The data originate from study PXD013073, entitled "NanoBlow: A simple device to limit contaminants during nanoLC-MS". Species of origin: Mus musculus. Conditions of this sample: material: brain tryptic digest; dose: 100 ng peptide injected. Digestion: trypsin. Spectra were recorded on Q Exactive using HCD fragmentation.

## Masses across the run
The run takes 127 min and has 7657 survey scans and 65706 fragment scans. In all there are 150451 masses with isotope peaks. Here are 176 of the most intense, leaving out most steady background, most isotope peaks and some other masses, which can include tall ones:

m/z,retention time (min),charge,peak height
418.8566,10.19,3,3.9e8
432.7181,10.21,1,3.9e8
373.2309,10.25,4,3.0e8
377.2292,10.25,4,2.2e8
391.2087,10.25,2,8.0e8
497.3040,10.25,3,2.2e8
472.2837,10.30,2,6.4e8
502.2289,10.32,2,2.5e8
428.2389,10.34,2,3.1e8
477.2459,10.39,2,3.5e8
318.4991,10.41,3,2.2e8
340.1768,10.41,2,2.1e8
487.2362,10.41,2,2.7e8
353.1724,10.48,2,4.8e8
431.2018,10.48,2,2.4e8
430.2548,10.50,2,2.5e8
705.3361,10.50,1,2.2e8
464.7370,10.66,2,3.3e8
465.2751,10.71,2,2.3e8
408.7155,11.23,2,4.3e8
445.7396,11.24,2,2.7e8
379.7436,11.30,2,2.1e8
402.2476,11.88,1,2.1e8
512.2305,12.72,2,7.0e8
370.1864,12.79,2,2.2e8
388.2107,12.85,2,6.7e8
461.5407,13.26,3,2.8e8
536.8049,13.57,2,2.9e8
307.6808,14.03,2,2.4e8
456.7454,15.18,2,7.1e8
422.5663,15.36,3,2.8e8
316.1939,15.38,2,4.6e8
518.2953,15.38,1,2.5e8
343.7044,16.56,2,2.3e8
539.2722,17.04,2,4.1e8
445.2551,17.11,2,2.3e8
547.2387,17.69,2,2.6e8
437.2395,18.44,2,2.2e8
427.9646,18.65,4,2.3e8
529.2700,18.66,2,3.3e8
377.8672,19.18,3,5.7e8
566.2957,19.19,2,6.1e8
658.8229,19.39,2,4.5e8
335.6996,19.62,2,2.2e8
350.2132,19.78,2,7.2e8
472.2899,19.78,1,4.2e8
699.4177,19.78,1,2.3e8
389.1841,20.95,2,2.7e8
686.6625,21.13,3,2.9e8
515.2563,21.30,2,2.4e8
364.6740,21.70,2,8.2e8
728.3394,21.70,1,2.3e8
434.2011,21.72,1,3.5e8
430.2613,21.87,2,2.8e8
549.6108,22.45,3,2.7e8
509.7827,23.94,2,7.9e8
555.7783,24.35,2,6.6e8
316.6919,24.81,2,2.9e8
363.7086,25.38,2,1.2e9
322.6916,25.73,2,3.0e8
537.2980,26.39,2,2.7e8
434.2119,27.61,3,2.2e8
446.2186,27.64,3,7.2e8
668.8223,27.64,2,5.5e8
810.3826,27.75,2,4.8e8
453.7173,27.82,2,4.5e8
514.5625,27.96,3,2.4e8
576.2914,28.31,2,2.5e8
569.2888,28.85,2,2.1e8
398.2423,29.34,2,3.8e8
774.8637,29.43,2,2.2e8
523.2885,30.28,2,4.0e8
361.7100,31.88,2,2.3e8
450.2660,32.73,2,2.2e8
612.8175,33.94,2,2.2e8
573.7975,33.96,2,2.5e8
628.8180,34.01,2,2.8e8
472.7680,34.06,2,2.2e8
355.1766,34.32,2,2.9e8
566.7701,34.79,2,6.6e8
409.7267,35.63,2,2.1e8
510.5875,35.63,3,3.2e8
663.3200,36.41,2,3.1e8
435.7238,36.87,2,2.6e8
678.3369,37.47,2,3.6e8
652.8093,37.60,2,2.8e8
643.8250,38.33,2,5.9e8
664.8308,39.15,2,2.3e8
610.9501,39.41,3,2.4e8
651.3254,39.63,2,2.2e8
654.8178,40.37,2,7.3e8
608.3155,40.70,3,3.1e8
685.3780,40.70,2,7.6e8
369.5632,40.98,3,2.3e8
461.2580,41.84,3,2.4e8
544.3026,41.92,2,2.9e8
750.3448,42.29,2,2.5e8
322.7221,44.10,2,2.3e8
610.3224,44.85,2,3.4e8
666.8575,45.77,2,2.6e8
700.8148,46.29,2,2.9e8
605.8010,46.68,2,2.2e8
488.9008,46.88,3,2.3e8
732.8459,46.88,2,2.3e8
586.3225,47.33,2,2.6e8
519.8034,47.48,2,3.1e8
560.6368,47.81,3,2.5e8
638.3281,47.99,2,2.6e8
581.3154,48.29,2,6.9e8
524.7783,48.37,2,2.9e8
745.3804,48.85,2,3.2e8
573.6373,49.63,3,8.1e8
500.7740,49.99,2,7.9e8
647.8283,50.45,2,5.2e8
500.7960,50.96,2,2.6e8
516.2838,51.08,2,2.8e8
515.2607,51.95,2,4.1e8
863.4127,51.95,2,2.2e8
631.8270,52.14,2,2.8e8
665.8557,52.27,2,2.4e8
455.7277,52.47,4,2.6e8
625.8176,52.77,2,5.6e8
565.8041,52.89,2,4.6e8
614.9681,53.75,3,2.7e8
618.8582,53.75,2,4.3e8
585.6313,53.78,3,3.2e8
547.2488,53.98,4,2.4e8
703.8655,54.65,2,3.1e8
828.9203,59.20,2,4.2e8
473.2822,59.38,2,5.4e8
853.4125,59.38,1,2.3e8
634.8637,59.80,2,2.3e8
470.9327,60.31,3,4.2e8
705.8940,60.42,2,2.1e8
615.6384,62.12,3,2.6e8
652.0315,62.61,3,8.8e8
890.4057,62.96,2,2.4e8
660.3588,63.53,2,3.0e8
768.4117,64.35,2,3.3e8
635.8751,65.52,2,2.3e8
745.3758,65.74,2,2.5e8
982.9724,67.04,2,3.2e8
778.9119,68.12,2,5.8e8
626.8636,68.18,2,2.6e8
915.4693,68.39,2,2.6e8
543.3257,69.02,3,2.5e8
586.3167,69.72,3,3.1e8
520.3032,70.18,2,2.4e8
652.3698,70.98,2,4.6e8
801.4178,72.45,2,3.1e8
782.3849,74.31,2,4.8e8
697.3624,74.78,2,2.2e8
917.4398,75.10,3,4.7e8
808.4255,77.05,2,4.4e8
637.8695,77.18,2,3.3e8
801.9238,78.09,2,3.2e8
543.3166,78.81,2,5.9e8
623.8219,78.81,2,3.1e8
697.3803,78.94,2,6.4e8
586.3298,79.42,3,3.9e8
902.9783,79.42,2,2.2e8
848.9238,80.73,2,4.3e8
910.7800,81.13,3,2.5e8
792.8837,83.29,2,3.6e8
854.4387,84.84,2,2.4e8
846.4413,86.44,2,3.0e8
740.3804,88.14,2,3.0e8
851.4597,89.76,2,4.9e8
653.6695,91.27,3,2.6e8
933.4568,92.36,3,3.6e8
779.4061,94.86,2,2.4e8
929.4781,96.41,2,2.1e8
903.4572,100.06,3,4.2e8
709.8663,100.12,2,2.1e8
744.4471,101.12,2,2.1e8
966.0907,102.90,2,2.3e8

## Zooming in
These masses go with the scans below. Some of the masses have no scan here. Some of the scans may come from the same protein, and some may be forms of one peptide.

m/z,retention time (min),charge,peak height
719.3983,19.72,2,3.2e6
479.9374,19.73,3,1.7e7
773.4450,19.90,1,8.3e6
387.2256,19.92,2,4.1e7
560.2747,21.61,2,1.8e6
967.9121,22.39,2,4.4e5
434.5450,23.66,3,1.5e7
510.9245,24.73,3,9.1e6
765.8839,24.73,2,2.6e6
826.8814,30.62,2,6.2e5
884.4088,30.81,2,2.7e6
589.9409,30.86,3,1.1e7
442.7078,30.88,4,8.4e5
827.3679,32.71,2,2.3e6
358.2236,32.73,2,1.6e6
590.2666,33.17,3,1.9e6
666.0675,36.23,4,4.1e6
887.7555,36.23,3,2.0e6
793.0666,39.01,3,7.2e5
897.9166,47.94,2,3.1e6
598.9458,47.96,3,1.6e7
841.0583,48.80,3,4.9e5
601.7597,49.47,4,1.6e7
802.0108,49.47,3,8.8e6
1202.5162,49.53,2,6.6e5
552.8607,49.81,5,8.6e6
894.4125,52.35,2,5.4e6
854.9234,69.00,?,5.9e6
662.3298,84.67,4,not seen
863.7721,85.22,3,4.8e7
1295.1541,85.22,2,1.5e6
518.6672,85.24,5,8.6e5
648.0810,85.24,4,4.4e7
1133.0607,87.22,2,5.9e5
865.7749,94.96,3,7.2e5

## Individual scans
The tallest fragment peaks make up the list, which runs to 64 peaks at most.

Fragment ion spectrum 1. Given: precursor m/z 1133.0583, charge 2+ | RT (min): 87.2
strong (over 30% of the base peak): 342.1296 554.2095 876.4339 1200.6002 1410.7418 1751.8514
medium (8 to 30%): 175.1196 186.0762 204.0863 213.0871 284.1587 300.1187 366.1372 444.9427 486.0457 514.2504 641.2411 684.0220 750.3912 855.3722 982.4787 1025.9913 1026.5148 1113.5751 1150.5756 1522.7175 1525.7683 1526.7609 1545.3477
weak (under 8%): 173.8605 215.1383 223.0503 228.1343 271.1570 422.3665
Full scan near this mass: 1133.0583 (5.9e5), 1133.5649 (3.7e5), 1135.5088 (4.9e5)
Shortlist:
* LTSPDPEDPLSSYINANYIR, probability 0.90
Matched peaks: y1+ (175.1196), y6+ (750.3912), y9+ (1113.5751), y10+ (1200.6002), y12+ (1410.7418), y13+ (1525.7683), y15+ (1751.8514), y15++ (876.4339), y17++ (982.4787), y18++ (1025.9913), b2+ (215.1383), b5+ (514.2504), b8+ (855.3722), b3-H2O+ (284.1587), PD internal (213.0871), IN internal (228.1343), SPD internal (300.1187), DPE internal (342.1296), PDPED internal (554.2095), y13+ isotope (1526.7609)

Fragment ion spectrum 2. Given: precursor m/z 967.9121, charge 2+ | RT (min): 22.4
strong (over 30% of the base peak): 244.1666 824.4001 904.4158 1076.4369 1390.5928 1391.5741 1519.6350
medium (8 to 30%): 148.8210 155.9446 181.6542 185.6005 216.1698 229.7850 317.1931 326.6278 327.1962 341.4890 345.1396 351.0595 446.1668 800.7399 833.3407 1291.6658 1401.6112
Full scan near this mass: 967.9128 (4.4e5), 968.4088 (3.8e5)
Shortlist:
* SEAGAEGGTVQN(deam)GC(cam)QDEPK, probability 0.80
* SEAGAEGGTVQ(deam)NGC(cam)QDEPK, probability 0.10
Matched peaks (best match): y2+ (244.1666), y7+ (833.3407), y9+ (1076.4369), y13+ (1390.5928), y14+ (1519.6350), b4+ (345.1396)

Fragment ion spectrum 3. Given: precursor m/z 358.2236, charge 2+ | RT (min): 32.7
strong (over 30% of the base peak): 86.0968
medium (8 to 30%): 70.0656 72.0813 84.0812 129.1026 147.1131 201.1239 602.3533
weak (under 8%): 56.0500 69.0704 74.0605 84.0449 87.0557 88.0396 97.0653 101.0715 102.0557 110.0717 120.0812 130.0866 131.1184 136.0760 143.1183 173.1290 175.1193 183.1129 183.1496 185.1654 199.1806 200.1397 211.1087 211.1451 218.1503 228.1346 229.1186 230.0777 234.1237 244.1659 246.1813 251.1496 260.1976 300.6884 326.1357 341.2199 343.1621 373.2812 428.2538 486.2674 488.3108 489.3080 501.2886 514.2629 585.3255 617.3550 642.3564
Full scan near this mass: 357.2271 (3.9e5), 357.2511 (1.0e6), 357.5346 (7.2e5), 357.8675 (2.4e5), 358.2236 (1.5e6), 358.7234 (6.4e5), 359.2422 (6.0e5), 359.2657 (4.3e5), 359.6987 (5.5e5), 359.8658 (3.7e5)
Shortlist:
* LGGDLLK, probability 0.95
Matched peaks: y1+ (147.1131), y2+ (260.1976), y3+ (373.2812), y4+ (488.3108), y6+ (602.3533), b3+ (228.1346), b4+ (343.1621), y1-H2O+ (129.1026), y1-NH3+ (130.0866), y6-NH3+ (585.3255), a2+ (143.1183), a3+ (200.1397), DL-CO internal (201.1239), DL internal (229.1186), GGD internal (230.0777), immonium K-NH3 (84.0812), immonium L/I (86.0968), immonium D (88.0396)

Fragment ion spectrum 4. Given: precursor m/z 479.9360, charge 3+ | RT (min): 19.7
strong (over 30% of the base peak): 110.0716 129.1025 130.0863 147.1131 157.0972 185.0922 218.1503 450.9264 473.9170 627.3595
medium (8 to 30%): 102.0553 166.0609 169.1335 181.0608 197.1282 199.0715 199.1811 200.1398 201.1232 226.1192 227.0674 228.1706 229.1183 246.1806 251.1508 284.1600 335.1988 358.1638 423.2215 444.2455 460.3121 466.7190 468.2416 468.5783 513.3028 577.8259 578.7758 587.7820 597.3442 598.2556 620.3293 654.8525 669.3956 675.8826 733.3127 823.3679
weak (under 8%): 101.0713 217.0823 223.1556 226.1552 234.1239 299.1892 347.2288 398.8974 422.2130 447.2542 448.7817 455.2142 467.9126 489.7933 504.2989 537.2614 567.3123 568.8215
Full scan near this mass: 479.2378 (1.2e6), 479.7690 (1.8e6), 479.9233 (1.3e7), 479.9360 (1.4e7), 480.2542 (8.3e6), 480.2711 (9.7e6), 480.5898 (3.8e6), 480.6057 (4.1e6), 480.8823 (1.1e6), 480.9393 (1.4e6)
Shortlist:
* SPVEEVKPKPEAK, probability 0.99
Matched peaks: y1+ (147.1131), y2+ (218.1503), y4+ (444.2455), y6+ (669.3956), y6++ (335.1988), y8++ (448.7817), y9++ (513.3028), y10++ (577.8259), y11++ (627.3595), y12++ (675.8826), y12+++ (450.9264), b2+ (185.0922), b3+ (284.1600), y1-H2O+ (129.1025), y1-NH3+ (130.0863), y2-H2O+ (200.1398), y2-NH3+ (201.1232), y9-H2O++ (504.2989), y10-H2O++ (568.8215), a2+ (157.0972), VEE internal (358.1638), PVEE internal (455.2142), immonium E (102.0553)

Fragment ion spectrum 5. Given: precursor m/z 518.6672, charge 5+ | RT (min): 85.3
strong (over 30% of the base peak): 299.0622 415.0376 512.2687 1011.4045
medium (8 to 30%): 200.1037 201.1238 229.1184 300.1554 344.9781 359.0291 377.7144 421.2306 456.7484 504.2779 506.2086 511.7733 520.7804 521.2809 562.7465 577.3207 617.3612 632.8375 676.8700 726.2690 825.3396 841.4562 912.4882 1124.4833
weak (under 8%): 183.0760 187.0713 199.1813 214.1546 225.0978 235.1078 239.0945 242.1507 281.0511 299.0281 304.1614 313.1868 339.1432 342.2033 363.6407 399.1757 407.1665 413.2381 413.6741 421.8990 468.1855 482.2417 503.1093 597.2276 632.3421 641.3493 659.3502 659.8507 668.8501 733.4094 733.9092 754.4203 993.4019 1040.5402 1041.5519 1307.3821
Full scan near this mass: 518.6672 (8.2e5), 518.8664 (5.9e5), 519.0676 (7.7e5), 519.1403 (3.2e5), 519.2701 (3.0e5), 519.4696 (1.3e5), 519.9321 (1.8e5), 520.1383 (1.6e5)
Shortlist:
* SNHEEEVADLLAQIQASHITVER, probability 0.99
Matched peaks: y2+ (304.1614), y4+ (504.2779), y5+ (617.3612), y6+ (754.4203), y6++ (377.7144), y7+ (841.4562), y7++ (421.2306), y8+ (912.4882), y8++ (456.7484), y9+ (1040.5402), y9++ (520.7804), y10++ (577.3207), y11++ (641.3493), y12++ (676.8700), y13++ (733.4094), b3+ (339.1432), b4+ (468.1855), b5+ (597.2276), b6+ (726.2690), b6++ (363.6407), b7+ (825.3396), b9+ (1011.4045), b9++ (506.2086), b10+ (1124.4833), b10++ (562.7465), y9-H2O++ (511.7733), y9-NH3++ (512.2687), y11-H2O++ (632.3421), y11-NH3++ (632.8375), b9-H2O+ (993.4019), AD internal (187.0713), AQ internal (200.1037), TV internal (201.1238), QI-CO internal (214.1546), SH internal (225.0978), EV internal (229.1184), QI internal (242.1507), EVA internal (300.1554), LAQ internal (313.1868), DLL internal (342.2033), ADLL internal (413.2381), y9++ isotope (521.2809), y13++ isotope (733.9092), y9+ isotope (1041.5519)

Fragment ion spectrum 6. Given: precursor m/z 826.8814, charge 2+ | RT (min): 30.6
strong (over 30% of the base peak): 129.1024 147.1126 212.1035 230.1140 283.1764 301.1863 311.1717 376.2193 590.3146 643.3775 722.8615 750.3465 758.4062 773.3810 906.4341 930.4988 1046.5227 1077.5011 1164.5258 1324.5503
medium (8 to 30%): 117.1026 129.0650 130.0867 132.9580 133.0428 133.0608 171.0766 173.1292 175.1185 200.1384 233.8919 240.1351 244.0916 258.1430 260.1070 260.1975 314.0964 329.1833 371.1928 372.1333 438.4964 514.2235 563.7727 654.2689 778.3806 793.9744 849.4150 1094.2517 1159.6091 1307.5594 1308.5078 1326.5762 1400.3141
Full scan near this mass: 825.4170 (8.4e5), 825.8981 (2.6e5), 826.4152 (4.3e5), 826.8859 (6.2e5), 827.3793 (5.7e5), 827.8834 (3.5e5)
Shortlist:
* AGTVC(cam)SGNGVC(cam)SNELK, probability 0.99
Matched peaks: y1+ (147.1126), y2+ (260.1975), y5+ (590.3146), y6+ (750.3465), y7+ (849.4150), y8+ (906.4341), y10+ (1077.5011), y11+ (1164.5258), y12+ (1324.5503), b2+ (129.0650), b3+ (230.1140), b4+ (329.1833), y1-H2O+ (129.1024), y1-NH3+ (130.0867), y12-NH3++ (654.2689), b3-H2O+ (212.1035), b4-H2O+ (311.1717), a4+ (301.1863), GTV-H2O internal (240.1351), NE internal (244.0916), GTV internal (258.1430), VC(cam) internal (260.1070), immonium C(cam) (133.0428)

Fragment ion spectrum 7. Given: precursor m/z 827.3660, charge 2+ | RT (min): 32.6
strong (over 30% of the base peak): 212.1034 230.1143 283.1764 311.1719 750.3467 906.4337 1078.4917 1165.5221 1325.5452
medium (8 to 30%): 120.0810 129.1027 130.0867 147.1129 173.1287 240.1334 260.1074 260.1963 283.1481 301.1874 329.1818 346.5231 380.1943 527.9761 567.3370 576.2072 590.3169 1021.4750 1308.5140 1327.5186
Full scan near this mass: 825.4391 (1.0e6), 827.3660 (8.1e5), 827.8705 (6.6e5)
Relative to scan 6, this peptide measures about 0.97 Da heavier. Recurring here: scan 6's b3+, b4+, y1+, y2+, y5+, y6+ and y8+. Shifted by that mass: that scan's y10+ to 1078.4917, y12+ to 1325.5452.
Shortlist:
* AGTVC(cam)SGN(deam)GVC(cam)SNELK, probability 0.99
Matched peaks: y1+ (147.1129), y2+ (260.1963), y5+ (590.3169), y6+ (750.3467), y8+ (906.4337), y9+ (1021.4750), y10+ (1078.4917), y11+ (1165.5221), y12+ (1325.5452), b3+ (230.1143), b4+ (329.1818), y1-H2O+ (129.1027), y1-NH3+ (130.0867), y12-NH3+ (1308.5140), b3-H2O+ (212.1034), b4-H2O+ (311.1719), a4+ (301.1874), VC(cam) internal (260.1074)

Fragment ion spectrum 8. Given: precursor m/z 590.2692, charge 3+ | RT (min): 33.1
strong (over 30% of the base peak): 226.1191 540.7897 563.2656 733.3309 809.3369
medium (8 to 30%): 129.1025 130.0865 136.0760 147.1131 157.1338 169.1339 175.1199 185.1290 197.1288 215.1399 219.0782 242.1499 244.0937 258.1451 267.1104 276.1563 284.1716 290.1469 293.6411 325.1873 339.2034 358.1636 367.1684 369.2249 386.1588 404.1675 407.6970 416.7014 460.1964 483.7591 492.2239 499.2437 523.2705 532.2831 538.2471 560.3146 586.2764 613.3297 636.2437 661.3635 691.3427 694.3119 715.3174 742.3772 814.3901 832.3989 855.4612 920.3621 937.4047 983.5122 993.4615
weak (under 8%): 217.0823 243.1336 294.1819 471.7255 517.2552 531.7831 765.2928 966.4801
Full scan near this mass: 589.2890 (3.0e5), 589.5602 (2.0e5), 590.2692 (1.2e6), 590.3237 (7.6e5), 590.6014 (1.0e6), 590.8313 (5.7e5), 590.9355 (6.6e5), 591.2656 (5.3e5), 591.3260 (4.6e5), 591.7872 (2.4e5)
Shortlist:
* EHHLSEVQN(deam)MASEEK, probability 0.98
Matched peaks: y1+ (147.1131), y2+ (276.1563), y5+ (563.2656), y6+ (694.3119), y7+ (809.3369), y8+ (937.4047), b2+ (267.1104), b3+ (404.1675), b4+ (517.2552), b6+ (733.3309), b6++ (367.1684), b7+ (832.3989), b7++ (416.7014), b9++ (538.2471), y1-H2O+ (129.1025), y1-NH3+ (130.0865), y2-H2O+ (258.1451), y8-NH3+ (920.3621), y8-H2O++ (460.1964), b3-H2O+ (386.1588), b4-H2O+ (499.2437), b5-H2O+ (586.2764), b5-H2O++ (293.6411), b6-H2O+ (715.3174), b6-H2O++ (358.1636), b7-H2O+ (814.3901), b7-H2O++ (407.6970), b8-H2O++ (471.7255), SE internal (217.0823), QN(deam) internal (244.0937)

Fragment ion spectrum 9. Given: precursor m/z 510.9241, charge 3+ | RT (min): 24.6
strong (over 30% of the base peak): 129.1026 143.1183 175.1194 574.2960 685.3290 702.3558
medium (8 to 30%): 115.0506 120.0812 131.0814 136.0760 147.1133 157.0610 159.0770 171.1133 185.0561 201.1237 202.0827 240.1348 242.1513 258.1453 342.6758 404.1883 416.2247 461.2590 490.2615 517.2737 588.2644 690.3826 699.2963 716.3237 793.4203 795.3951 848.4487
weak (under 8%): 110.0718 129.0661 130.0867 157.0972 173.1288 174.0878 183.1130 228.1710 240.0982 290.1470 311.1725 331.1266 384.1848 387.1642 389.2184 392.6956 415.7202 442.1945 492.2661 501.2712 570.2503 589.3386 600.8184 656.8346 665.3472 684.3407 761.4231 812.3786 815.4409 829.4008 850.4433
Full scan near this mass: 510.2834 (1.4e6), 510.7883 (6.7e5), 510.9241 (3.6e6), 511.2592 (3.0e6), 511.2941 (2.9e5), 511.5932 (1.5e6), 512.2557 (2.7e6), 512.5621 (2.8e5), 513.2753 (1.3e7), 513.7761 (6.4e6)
Shortlist:
* SNEKEQLQGLNDR, probability 0.99
Matched peaks: y1+ (175.1194), y2+ (290.1470), y3+ (404.1883), y4+ (517.2737), y5+ (574.2960), y6+ (702.3558), y7+ (815.4409), y10++ (600.8184), y11++ (665.3472), b2+ (202.0827), b3+ (331.1266), b5+ (588.2644), b6+ (716.3237), b7+ (829.4008), y3-NH3+ (387.1642), y6-H2O+ (684.3407), y6-NH3+ (685.3290), y6-H2O++ (342.6758), y11-NH3++ (656.8346), b2-NH3+ (185.0561), b4-NH3+ (442.1945), b5-H2O+ (570.2503), b6-NH3+ (699.2963), b7-NH3+ (812.3786), a2+ (174.0878), QL internal (242.1513)
Probably co-isolated: GLSATVTGGQK (2+, m/z 509.78): y1+ (147.1133), b2+ (171.1133), b3+ (258.1453), y4+ (389.2184), y5+ (490.2615), y7+ (690.3826), y8+ (761.4231), y9+ (848.4487)

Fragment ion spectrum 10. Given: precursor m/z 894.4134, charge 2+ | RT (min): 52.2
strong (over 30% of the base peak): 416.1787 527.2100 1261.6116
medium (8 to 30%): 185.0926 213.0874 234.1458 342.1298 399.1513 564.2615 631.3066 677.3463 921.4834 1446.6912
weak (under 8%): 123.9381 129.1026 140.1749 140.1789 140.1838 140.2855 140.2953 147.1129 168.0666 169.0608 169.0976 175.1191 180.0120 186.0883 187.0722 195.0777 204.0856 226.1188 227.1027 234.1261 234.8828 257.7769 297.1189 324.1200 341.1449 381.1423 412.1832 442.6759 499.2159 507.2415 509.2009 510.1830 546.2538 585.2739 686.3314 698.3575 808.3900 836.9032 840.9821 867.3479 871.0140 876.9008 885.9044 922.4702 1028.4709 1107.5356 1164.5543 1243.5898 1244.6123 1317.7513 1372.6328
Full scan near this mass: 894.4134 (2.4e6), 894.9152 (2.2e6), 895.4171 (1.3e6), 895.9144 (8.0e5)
Shortlist:
* DPEGQPGGELMLGGTDSK, probability 0.99
Matched peaks: y1+ (147.1129), y2+ (234.1458), y5+ (507.2415), y6+ (564.2615), y7+ (677.3463), y8+ (808.3900), y11+ (1107.5356), y12+ (1164.5543), y13+ (1261.6116), y13++ (631.3066), y15+ (1446.6912), y17++ (836.9032), b2+ (213.0874), b3+ (342.1298), b4+ (399.1513), b5+ (527.2100), b9+ (867.3479), y1-H2O+ (129.1026), y6-H2O+ (546.2538), y13-H2O+ (1243.5898), y14-NH3+ (1372.6328), y14-H2O++ (686.3314), b2-H2O+ (195.0777), b3-H2O+ (324.1200), b4-H2O+ (381.1423), b5-H2O+ (509.2009), b5-NH3+ (510.1830), a2+ (185.0926), a5+ (499.2159), p-NH3++ (885.9044), EG-H2O internal (169.0608), GQ internal (186.0883), EG internal (187.0722), QP internal (226.1188), PE internal (227.1027), PGGE internal (341.1449), PEGQ internal (412.1832), PGGELM internal (585.2739)

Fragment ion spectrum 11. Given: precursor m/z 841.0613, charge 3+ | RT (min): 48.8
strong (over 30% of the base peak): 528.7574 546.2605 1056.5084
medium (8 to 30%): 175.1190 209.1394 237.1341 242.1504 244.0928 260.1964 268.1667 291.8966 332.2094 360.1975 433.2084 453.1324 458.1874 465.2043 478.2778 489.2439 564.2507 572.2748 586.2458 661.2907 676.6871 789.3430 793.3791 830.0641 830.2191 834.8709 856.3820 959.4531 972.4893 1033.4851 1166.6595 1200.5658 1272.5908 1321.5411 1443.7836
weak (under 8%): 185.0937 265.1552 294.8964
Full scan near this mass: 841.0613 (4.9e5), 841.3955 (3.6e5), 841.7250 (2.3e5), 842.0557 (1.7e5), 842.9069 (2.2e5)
Shortlist:
* LQSTEFSPSGSEAGSPGLQN(deam)GEGQR, probability 0.99
Matched peaks: y1+ (175.1190), y3+ (360.1975), y4+ (489.2439), y5+ (546.2605), y6+ (661.2907), y7+ (789.3430), y9+ (959.4531), y10+ (1056.5084), y10++ (528.7574), y11++ (572.2748), y12+ (1200.5658), b2+ (242.1504), b7+ (793.3791), y18-NH3++ (856.3820), SP internal (185.0937), QN(deam) internal (244.0928), PGL internal (268.1667), PSGSE internal (458.1874)

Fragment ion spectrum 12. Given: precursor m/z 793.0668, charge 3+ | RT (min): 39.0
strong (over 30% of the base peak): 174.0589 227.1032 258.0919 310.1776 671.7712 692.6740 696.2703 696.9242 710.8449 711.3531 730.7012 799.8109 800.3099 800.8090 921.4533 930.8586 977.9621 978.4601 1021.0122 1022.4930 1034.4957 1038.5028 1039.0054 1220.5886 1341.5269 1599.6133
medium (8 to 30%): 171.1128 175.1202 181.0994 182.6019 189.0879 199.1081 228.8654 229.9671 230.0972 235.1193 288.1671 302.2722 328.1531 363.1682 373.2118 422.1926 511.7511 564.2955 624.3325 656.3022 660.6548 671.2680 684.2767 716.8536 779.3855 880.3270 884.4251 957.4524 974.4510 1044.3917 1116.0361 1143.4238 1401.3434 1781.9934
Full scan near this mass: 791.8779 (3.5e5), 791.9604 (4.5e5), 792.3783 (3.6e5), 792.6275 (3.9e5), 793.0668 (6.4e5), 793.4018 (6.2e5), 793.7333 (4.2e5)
Shortlist:
* TSLPHFHHPETTRPDSNIYK, probability 0.90
Matched peaks: y2+ (310.1776), y5+ (624.3325), y12++ (710.8449), y13++ (779.3855), y15++ (921.4533), y17++ (1038.5028), y17+++ (692.6740), b2+ (189.0879), b8+ (957.4524), b17++ (977.9621), b18++ (1034.4957), b19++ (1116.0361), y12++ isotope (711.3531), b17++ isotope (978.4601), y17++ isotope (1039.0054)

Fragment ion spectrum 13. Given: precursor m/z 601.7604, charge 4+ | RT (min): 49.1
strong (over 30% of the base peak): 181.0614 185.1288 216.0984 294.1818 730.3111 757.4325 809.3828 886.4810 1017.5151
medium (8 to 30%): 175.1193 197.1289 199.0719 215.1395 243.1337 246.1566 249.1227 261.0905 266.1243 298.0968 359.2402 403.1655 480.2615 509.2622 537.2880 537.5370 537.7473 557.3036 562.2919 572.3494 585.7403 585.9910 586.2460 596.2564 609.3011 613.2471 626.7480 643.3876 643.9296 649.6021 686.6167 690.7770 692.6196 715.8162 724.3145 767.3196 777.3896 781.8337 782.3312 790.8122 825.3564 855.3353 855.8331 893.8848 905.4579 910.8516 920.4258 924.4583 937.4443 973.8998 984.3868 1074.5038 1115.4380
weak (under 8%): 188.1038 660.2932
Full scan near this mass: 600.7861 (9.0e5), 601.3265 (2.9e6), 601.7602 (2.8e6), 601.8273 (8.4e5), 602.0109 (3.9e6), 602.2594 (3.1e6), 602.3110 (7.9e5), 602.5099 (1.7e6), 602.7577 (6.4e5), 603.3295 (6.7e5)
Shortlist:
* SQLEC(cam)HSDQNMHQAEEWFK, probability 0.99
Matched peaks: y2+ (294.1818), y3+ (480.2615), y4+ (609.3011), y6+ (809.3828), y7+ (937.4443), y8+ (1074.5038), y8++ (537.7473), y10++ (660.2932), y11++ (724.3145), y12++ (781.8337), y13++ (825.3564), y14++ (893.8848), y14+++ (596.2564), y15++ (973.8998), y15+++ (649.6021), y16+++ (692.6196), y17+++ (730.3111), b2+ (216.0984), y7-NH3+ (920.4258), y11-NH3++ (715.8162), b2-NH3+ (199.0719), a2+ (188.1038), LE-CO internal (215.1395), LE internal (243.1337), HQ internal (266.1243), C(cam)H internal (298.0968), LEC(cam) internal (403.1655), y12++ isotope (782.3312)

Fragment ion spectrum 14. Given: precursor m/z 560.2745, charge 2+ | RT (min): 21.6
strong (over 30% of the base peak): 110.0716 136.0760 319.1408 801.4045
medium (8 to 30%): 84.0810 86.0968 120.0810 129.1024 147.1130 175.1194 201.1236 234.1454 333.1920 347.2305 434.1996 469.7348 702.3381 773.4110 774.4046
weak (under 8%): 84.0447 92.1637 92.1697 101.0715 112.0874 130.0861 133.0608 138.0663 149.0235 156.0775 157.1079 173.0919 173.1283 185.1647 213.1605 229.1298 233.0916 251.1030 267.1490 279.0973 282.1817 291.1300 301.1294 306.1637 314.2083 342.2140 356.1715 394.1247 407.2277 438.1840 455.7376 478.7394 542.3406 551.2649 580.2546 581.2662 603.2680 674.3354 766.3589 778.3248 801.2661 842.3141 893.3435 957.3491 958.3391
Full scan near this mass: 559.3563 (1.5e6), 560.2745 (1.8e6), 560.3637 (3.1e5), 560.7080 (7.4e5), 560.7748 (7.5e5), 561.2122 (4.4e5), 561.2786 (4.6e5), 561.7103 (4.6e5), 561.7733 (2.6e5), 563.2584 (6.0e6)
Shortlist:
* RGQTC(cam)VVHY, probability 0.95
Matched peaks: y2+ (319.1408), b5+ (603.2680), b6+ (702.3381), b7+ (801.4045), b8++ (469.7348), y2-H2O+ (301.1294), a7+ (773.4110), p-H2O++ (551.2649), immonium Q-NH3 (84.0447), immonium Q (101.0715), immonium H (110.0716), immonium R-NH3 (112.0874), immonium Y (136.0760)

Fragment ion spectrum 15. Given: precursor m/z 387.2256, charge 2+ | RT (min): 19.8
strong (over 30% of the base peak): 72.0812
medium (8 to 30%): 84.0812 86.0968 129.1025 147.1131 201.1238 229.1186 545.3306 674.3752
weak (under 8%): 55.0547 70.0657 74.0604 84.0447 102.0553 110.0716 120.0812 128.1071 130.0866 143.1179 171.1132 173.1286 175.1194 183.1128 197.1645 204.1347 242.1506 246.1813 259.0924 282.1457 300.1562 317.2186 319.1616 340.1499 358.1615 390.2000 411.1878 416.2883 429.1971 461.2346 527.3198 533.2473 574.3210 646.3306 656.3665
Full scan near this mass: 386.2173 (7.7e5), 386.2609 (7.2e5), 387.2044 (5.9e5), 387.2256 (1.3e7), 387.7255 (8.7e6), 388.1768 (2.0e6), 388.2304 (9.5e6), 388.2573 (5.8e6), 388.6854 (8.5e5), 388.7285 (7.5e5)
Shortlist:
* VEEVAVK, probability 0.99
Matched peaks: y1+ (147.1131), y2+ (246.1813), y3+ (317.2186), y4+ (416.2883), y5+ (545.3306), y6+ (674.3752), b2+ (229.1186), b3+ (358.1615), y1-H2O+ (129.1025), y1-NH3+ (130.0866), y5-H2O+ (527.3198), y6-H2O+ (656.3665), b3-H2O+ (340.1499), a2+ (201.1238), VA-CO internal (143.1179), VA internal (171.1132), EE internal (259.0924), EVA-H2O internal (282.1457), EVA internal (300.1562), EEVA internal (429.1971), immonium V (72.0812), immonium E-H2O (84.0447), immonium K-NH3 (84.0812), immonium E (102.0553)

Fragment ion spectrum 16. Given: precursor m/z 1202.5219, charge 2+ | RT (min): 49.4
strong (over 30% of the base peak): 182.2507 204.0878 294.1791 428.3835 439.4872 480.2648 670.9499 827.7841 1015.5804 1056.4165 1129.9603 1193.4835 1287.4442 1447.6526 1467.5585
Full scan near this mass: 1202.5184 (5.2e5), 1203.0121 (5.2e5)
Shortlist:
* SQLEC(cam)HSDQNMHQAEEWFK, probability 0.60
* something else, probability 0.40
Matched peaks: y2+ (294.1791), y3+ (480.2648), y11+ (1447.6526), b12+ (1467.5585), p-H2O++ (1193.4835)

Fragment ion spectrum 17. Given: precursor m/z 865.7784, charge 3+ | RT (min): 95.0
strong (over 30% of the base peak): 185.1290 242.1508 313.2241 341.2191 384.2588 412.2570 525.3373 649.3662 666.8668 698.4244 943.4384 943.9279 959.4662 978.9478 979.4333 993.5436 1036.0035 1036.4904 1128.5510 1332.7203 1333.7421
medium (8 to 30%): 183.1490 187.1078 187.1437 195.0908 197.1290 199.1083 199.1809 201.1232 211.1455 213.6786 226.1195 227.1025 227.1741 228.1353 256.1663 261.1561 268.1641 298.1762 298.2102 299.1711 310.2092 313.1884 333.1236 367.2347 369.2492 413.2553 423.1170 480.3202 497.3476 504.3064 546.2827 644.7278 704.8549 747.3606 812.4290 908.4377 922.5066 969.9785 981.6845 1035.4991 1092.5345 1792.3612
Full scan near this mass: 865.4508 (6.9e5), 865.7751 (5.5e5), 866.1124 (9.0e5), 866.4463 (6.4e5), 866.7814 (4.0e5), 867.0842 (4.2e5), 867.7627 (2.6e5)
Shortlist: unidentified

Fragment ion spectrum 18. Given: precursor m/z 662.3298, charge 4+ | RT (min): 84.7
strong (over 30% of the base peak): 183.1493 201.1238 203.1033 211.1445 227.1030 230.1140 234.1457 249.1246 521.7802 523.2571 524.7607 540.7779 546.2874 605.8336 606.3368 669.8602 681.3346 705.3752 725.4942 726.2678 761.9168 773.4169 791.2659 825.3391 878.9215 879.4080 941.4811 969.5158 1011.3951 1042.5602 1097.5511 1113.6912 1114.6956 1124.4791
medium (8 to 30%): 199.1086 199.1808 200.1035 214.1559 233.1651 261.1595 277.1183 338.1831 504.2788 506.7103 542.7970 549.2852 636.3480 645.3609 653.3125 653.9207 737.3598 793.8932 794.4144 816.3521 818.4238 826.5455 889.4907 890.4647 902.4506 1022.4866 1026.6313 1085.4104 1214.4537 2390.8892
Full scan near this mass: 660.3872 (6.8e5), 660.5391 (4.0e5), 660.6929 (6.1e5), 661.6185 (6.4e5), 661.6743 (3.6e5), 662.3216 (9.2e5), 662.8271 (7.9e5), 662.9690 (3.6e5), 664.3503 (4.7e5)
Shortlist:
* SNHEEEVADLLAQIQASH(cam)ITVER, probability 0.40
* something else, probability 0.60
Matched peaks: y4+ (504.2788), y8+ (969.5158), y9+ (1097.5511), y9++ (549.2852), y10++ (605.8336), y11++ (669.8602), y12++ (705.3752), y13++ (761.9168), b6+ (726.2678), b7+ (825.3391), b9+ (1011.3951), b10+ (1124.4791), y6-NH3+ (794.4144), y9-NH3++ (540.7779), y10++ isotope (606.3368)

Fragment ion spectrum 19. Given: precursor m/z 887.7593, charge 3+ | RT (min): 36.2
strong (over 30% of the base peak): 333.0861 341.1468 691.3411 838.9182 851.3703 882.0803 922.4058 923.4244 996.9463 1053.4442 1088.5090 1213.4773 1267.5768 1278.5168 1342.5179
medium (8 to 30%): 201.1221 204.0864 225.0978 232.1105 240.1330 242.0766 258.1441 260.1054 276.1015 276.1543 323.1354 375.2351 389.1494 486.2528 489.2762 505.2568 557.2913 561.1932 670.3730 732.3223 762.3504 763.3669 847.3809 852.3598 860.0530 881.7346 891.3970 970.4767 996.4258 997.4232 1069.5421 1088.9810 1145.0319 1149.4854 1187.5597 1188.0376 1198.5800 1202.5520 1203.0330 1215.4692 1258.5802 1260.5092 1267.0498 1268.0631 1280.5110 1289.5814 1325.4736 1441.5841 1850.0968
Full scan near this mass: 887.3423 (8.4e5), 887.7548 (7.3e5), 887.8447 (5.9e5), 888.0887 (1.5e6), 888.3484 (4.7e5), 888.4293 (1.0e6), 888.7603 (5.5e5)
Shortlist:
* KEDIAINGEVEGKEEEEQETQEK, probability 0.99
Matched peaks: y2+ (276.1543), y4+ (505.2568), y6+ (762.3504), y7+ (891.3970), y9+ (1149.4854), y10+ (1278.5168), y12++ (732.3223), y17++ (996.4258), y19++ (1088.5090), y20++ (1145.0319), y21++ (1202.5520), y22++ (1267.0498), b2+ (258.1441), b4+ (486.2528), b5+ (557.2913), b6+ (670.3730), b9+ (970.4767), b10+ (1069.5421), b11+ (1198.5800), y10-H2O+ (1260.5092), b2-H2O+ (240.1330), p-H2O+++ (881.7346), p-NH3+++ (882.0803)
Probably co-isolated: GDC(cam)VEC(cam)MAC(cam)SDNTVR (2+, m/z 887.34): b3+ (333.0861), y3+ (375.2351), y4+ (489.2762), b5+ (561.1932), y9+ (1053.4442), y12+ (1441.5841)

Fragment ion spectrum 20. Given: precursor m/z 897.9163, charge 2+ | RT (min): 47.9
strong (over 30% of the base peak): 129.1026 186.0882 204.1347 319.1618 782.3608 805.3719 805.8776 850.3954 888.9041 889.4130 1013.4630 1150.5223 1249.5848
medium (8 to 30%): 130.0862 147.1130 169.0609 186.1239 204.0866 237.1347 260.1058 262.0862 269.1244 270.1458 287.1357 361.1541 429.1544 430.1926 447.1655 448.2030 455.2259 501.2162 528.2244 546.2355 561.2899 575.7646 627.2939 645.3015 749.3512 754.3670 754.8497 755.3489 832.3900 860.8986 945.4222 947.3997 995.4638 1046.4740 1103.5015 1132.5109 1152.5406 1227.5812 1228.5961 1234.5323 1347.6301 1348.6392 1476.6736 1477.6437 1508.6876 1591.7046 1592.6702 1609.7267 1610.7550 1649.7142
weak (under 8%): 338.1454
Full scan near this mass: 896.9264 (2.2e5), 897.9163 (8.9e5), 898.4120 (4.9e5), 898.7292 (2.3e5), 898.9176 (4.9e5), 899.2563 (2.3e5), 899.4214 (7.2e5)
Shortlist:
* GQTC(cam)VVHYTGMLEDGK, probability 0.99
Matched peaks: y1+ (147.1130), y2+ (204.1347), y3+ (319.1618), y4+ (448.2030), y5+ (561.2899), y7+ (749.3512), y8+ (850.3954), y9+ (1013.4630), y10+ (1150.5223), y10++ (575.7646), y11+ (1249.5848), y13+ (1508.6876), y13++ (754.8497), y14+ (1609.7267), y14++ (805.3719), b2+ (186.0882), b3+ (287.1357), b4+ (447.1655), b5+ (546.2355), b6+ (645.3015), b7+ (782.3608), b8+ (945.4222), b9+ (1046.4740), b10+ (1103.5015), b11+ (1234.5323), b12+ (1347.6301), b13+ (1476.6736), b14+ (1591.7046), y1-H2O+ (129.1026), y1-NH3+ (130.0862), y2-H2O+ (186.1239), y4-H2O+ (430.1926), y8-H2O+ (832.3900), y9-H2O+ (995.4638), y10-H2O+ (1132.5109), y15-NH3++ (860.8986), b2-NH3+ (169.0609), b3-H2O+ (269.1244), b4-H2O+ (429.1544), b5-H2O+ (528.2244), b6-H2O+ (627.2939), a7+ (754.3670), p-H2O++ (888.9041), VH internal (237.1347), C(cam)V internal (260.1058), TC(cam) internal (262.0862), TC(cam)V internal (361.1541), y14++ isotope (805.8776), p-H2O++ isotope (889.4130), b12+ isotope (1348.6392)

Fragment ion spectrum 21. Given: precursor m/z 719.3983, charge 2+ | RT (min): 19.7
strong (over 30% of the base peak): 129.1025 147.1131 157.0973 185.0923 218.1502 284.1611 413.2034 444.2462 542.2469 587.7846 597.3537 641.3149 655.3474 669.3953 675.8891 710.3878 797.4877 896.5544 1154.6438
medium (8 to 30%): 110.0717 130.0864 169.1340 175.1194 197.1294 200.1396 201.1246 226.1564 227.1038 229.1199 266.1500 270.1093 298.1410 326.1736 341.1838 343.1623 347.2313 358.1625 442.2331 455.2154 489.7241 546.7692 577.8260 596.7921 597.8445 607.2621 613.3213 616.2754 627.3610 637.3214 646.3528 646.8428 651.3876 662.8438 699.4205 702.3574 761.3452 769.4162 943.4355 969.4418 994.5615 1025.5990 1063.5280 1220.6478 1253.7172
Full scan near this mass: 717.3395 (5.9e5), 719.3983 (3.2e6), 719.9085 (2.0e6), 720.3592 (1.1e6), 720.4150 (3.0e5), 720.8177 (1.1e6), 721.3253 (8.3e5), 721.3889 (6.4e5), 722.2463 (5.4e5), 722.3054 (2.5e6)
The same neutral mass as scan 4, in a different charge state and at about the same time. The peaks in common include that scan's b3+, y1+, y2+, y4+, y6+, y10++, y11++ and y12++.
Shortlist:
* SPVEEVKPKPEAK, probability 0.90
Matched peaks: y1+ (147.1131), y2+ (218.1502), y4+ (444.2462), y6+ (669.3953), y7+ (797.4877), y8+ (896.5544), y9+ (1025.5990), y10+ (1154.6438), y10++ (577.8260), y11+ (1253.7172), y11++ (627.3610), y12++ (675.8891), b2+ (185.0923), b3+ (284.1611), b4+ (413.2034), b5+ (542.2469), b6+ (641.3149), b7+ (769.4162), b9+ (994.5615), b11+ (1220.6478), b12++ (646.3528), y1-H2O+ (129.1025), y1-NH3+ (130.0864), y2-H2O+ (200.1396), y2-NH3+ (201.1246), y6-H2O+ (651.3876), b3-H2O+ (266.1500), a2+ (157.0973), a6+ (613.3213), PV-CO internal (169.1340), PV internal (197.1294), KP internal (226.1564), PE internal (227.1038), VE internal (229.1199), PEA internal (298.1410), PVE internal (326.1736), VEE internal (358.1625), PVEE internal (455.2154)

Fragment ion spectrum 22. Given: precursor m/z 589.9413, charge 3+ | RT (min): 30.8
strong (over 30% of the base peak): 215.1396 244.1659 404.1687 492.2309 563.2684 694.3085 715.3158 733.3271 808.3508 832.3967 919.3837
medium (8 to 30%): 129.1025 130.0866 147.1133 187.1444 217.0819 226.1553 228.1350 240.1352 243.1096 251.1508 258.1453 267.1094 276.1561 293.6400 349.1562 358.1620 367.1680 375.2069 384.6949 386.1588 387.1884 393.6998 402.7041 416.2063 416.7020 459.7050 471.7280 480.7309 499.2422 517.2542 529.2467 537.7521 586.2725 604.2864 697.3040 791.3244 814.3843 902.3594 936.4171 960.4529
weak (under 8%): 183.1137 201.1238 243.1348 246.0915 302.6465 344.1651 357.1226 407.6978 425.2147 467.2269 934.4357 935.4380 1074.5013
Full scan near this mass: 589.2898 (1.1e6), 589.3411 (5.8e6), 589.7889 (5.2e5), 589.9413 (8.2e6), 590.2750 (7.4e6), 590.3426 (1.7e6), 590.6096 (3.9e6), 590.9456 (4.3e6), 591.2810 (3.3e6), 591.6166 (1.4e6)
Compared with scan 8, the neutral mass is about 0.98 Da lighter. The peaks in common include that scan's b6+, b6++, b7+, b7++, y1+, y2+, y5+ and y6+. Shifted by that mass, divided by the ion's charge: scan 8's b9++ to 537.7521, y7+ to 808.3508, y8+ to 936.4171.
Shortlist:
* EHHLSEVQNMASEEK, probability 0.99
Matched peaks: y1+ (147.1133), y2+ (276.1561), y4+ (492.2309), y5+ (563.2684), y6+ (694.3085), y7+ (808.3508), y8+ (936.4171), b2+ (267.1094), b3+ (404.1687), b4+ (517.2542), b5+ (604.2864), b5++ (302.6465), b6+ (733.3271), b6++ (367.1680), b7+ (832.3967), b7++ (416.7020), b8+ (960.4529), b8++ (480.7309), b9+ (1074.5013), b9++ (537.7521), y1-H2O+ (129.1025), y1-NH3+ (130.0866), y2-H2O+ (258.1453), y3-H2O+ (387.1884), y7-NH3+ (791.3244), y8-NH3+ (919.3837), y8-H2O++ (459.7050), b3-H2O+ (386.1588), b4-H2O+ (499.2422), b5-H2O+ (586.2725), b5-H2O++ (293.6400), b6-H2O+ (715.3158), b6-H2O++ (358.1620), b7-H2O+ (814.3843), b7-H2O++ (407.6978), b8-H2O++ (471.7280), LS-H2O internal (183.1137), LS internal (201.1238), SE internal (217.0819), VQ internal (228.1350), QN internal (243.1096), NM internal (246.0915), HL internal (251.1508), HLSE internal (467.2269)

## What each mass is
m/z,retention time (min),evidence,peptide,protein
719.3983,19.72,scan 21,SPVEEVKPKPEAK,Nefm
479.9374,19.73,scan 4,SPVEEVKPKPEAK,Nefm
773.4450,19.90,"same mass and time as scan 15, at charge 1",VEEVAVK,Nefm
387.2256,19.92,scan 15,VEEVAVK,Nefm
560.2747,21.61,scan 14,RGQTC(cam)VVHY,Fkbp1a
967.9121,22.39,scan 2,SEAGAEGGTVQN(deam)GC(cam)QDEPK (site uncertain),Adcy9
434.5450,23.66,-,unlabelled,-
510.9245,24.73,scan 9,SNEKEQLQGLNDR,Nefm
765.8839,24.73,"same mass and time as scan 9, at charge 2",SNEKEQLQGLNDR,Nefm
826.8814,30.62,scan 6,AGTVC(cam)SGNGVC(cam)SNELK,Adam22
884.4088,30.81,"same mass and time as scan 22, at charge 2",EHHLSEVQNMASEEK,Idh3b
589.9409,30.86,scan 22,EHHLSEVQNMASEEK,Idh3b
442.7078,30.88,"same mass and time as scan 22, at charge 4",EHHLSEVQNMASEEK,Idh3b
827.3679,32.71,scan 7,AGTVC(cam)SGN(deam)GVC(cam)SNELK,Adam22
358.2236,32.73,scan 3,LGGDLLK,Btbd8
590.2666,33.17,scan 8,EHHLSEVQN(deam)MASEEK,Idh3b
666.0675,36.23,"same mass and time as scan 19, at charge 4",KEDIAINGEVEGKEEEEQETQEK,Nefm
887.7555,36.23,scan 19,KEDIAINGEVEGKEEEEQETQEK,Nefm
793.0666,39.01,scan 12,TSLPHFHHPETTRPDSNIYK,Dmtn
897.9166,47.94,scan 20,GQTC(cam)VVHYTGMLEDGK,Fkbp1a
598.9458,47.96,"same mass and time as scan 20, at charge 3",GQTC(cam)VVHYTGMLEDGK,Fkbp1a
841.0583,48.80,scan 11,LQSTEFSPSGSEAGSPGLQN(deam)GEGQR,Dmtn
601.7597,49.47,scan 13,SQLEC(cam)HSDQNMHQAEEWFK,Nefm
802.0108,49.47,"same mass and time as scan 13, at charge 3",SQLEC(cam)HSDQNMHQAEEWFK,Nefm
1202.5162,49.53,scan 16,SQLEC(cam)HSDQNMHQAEEWFK (uncertain),"Nefm, if the peptide is right"
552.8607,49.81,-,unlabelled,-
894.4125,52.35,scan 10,DPEGQPGGELMLGGTDSK,Ctsd
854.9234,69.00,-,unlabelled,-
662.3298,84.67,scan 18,SNHEEEVADLLAQIQASH(cam)ITVER (only a guess),"Nefm, if the peptide is right"
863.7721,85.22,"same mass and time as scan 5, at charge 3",SNHEEEVADLLAQIQASHITVER,Nefm
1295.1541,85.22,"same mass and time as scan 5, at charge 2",SNHEEEVADLLAQIQASHITVER,Nefm
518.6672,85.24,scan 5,SNHEEEVADLLAQIQASHITVER,Nefm
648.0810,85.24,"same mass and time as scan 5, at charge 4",SNHEEEVADLLAQIQASHITVER,Nefm
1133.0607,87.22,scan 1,LTSPDPEDPLSSYINANYIR,Ptpn5
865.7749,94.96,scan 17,unlabelled,-

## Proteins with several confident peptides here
- Scans 4, 5, 9, 13, 15, 19 and 21: 6 peptides of Neurofilament medium polypeptide (Nefm, P08553). These scans cover residues 97-109, 234-256, 273-291, 586-592, 610-622 and 729-751 of its 848 residues. Scans 16 and 18 may belong here too.
- Scans 11 and 12: 2 peptides of Dematin (Dmtn, Q9WV69). These scans cover residues 123-142 and 301-325 of its 405 residues.
- Scans 14 and 20: 2 peptides of Peptidyl-prolyl cis-trans isomerase FKBP1A (Fkbp1a, P26883). These scans cover residues 19-35 of its 108 residues.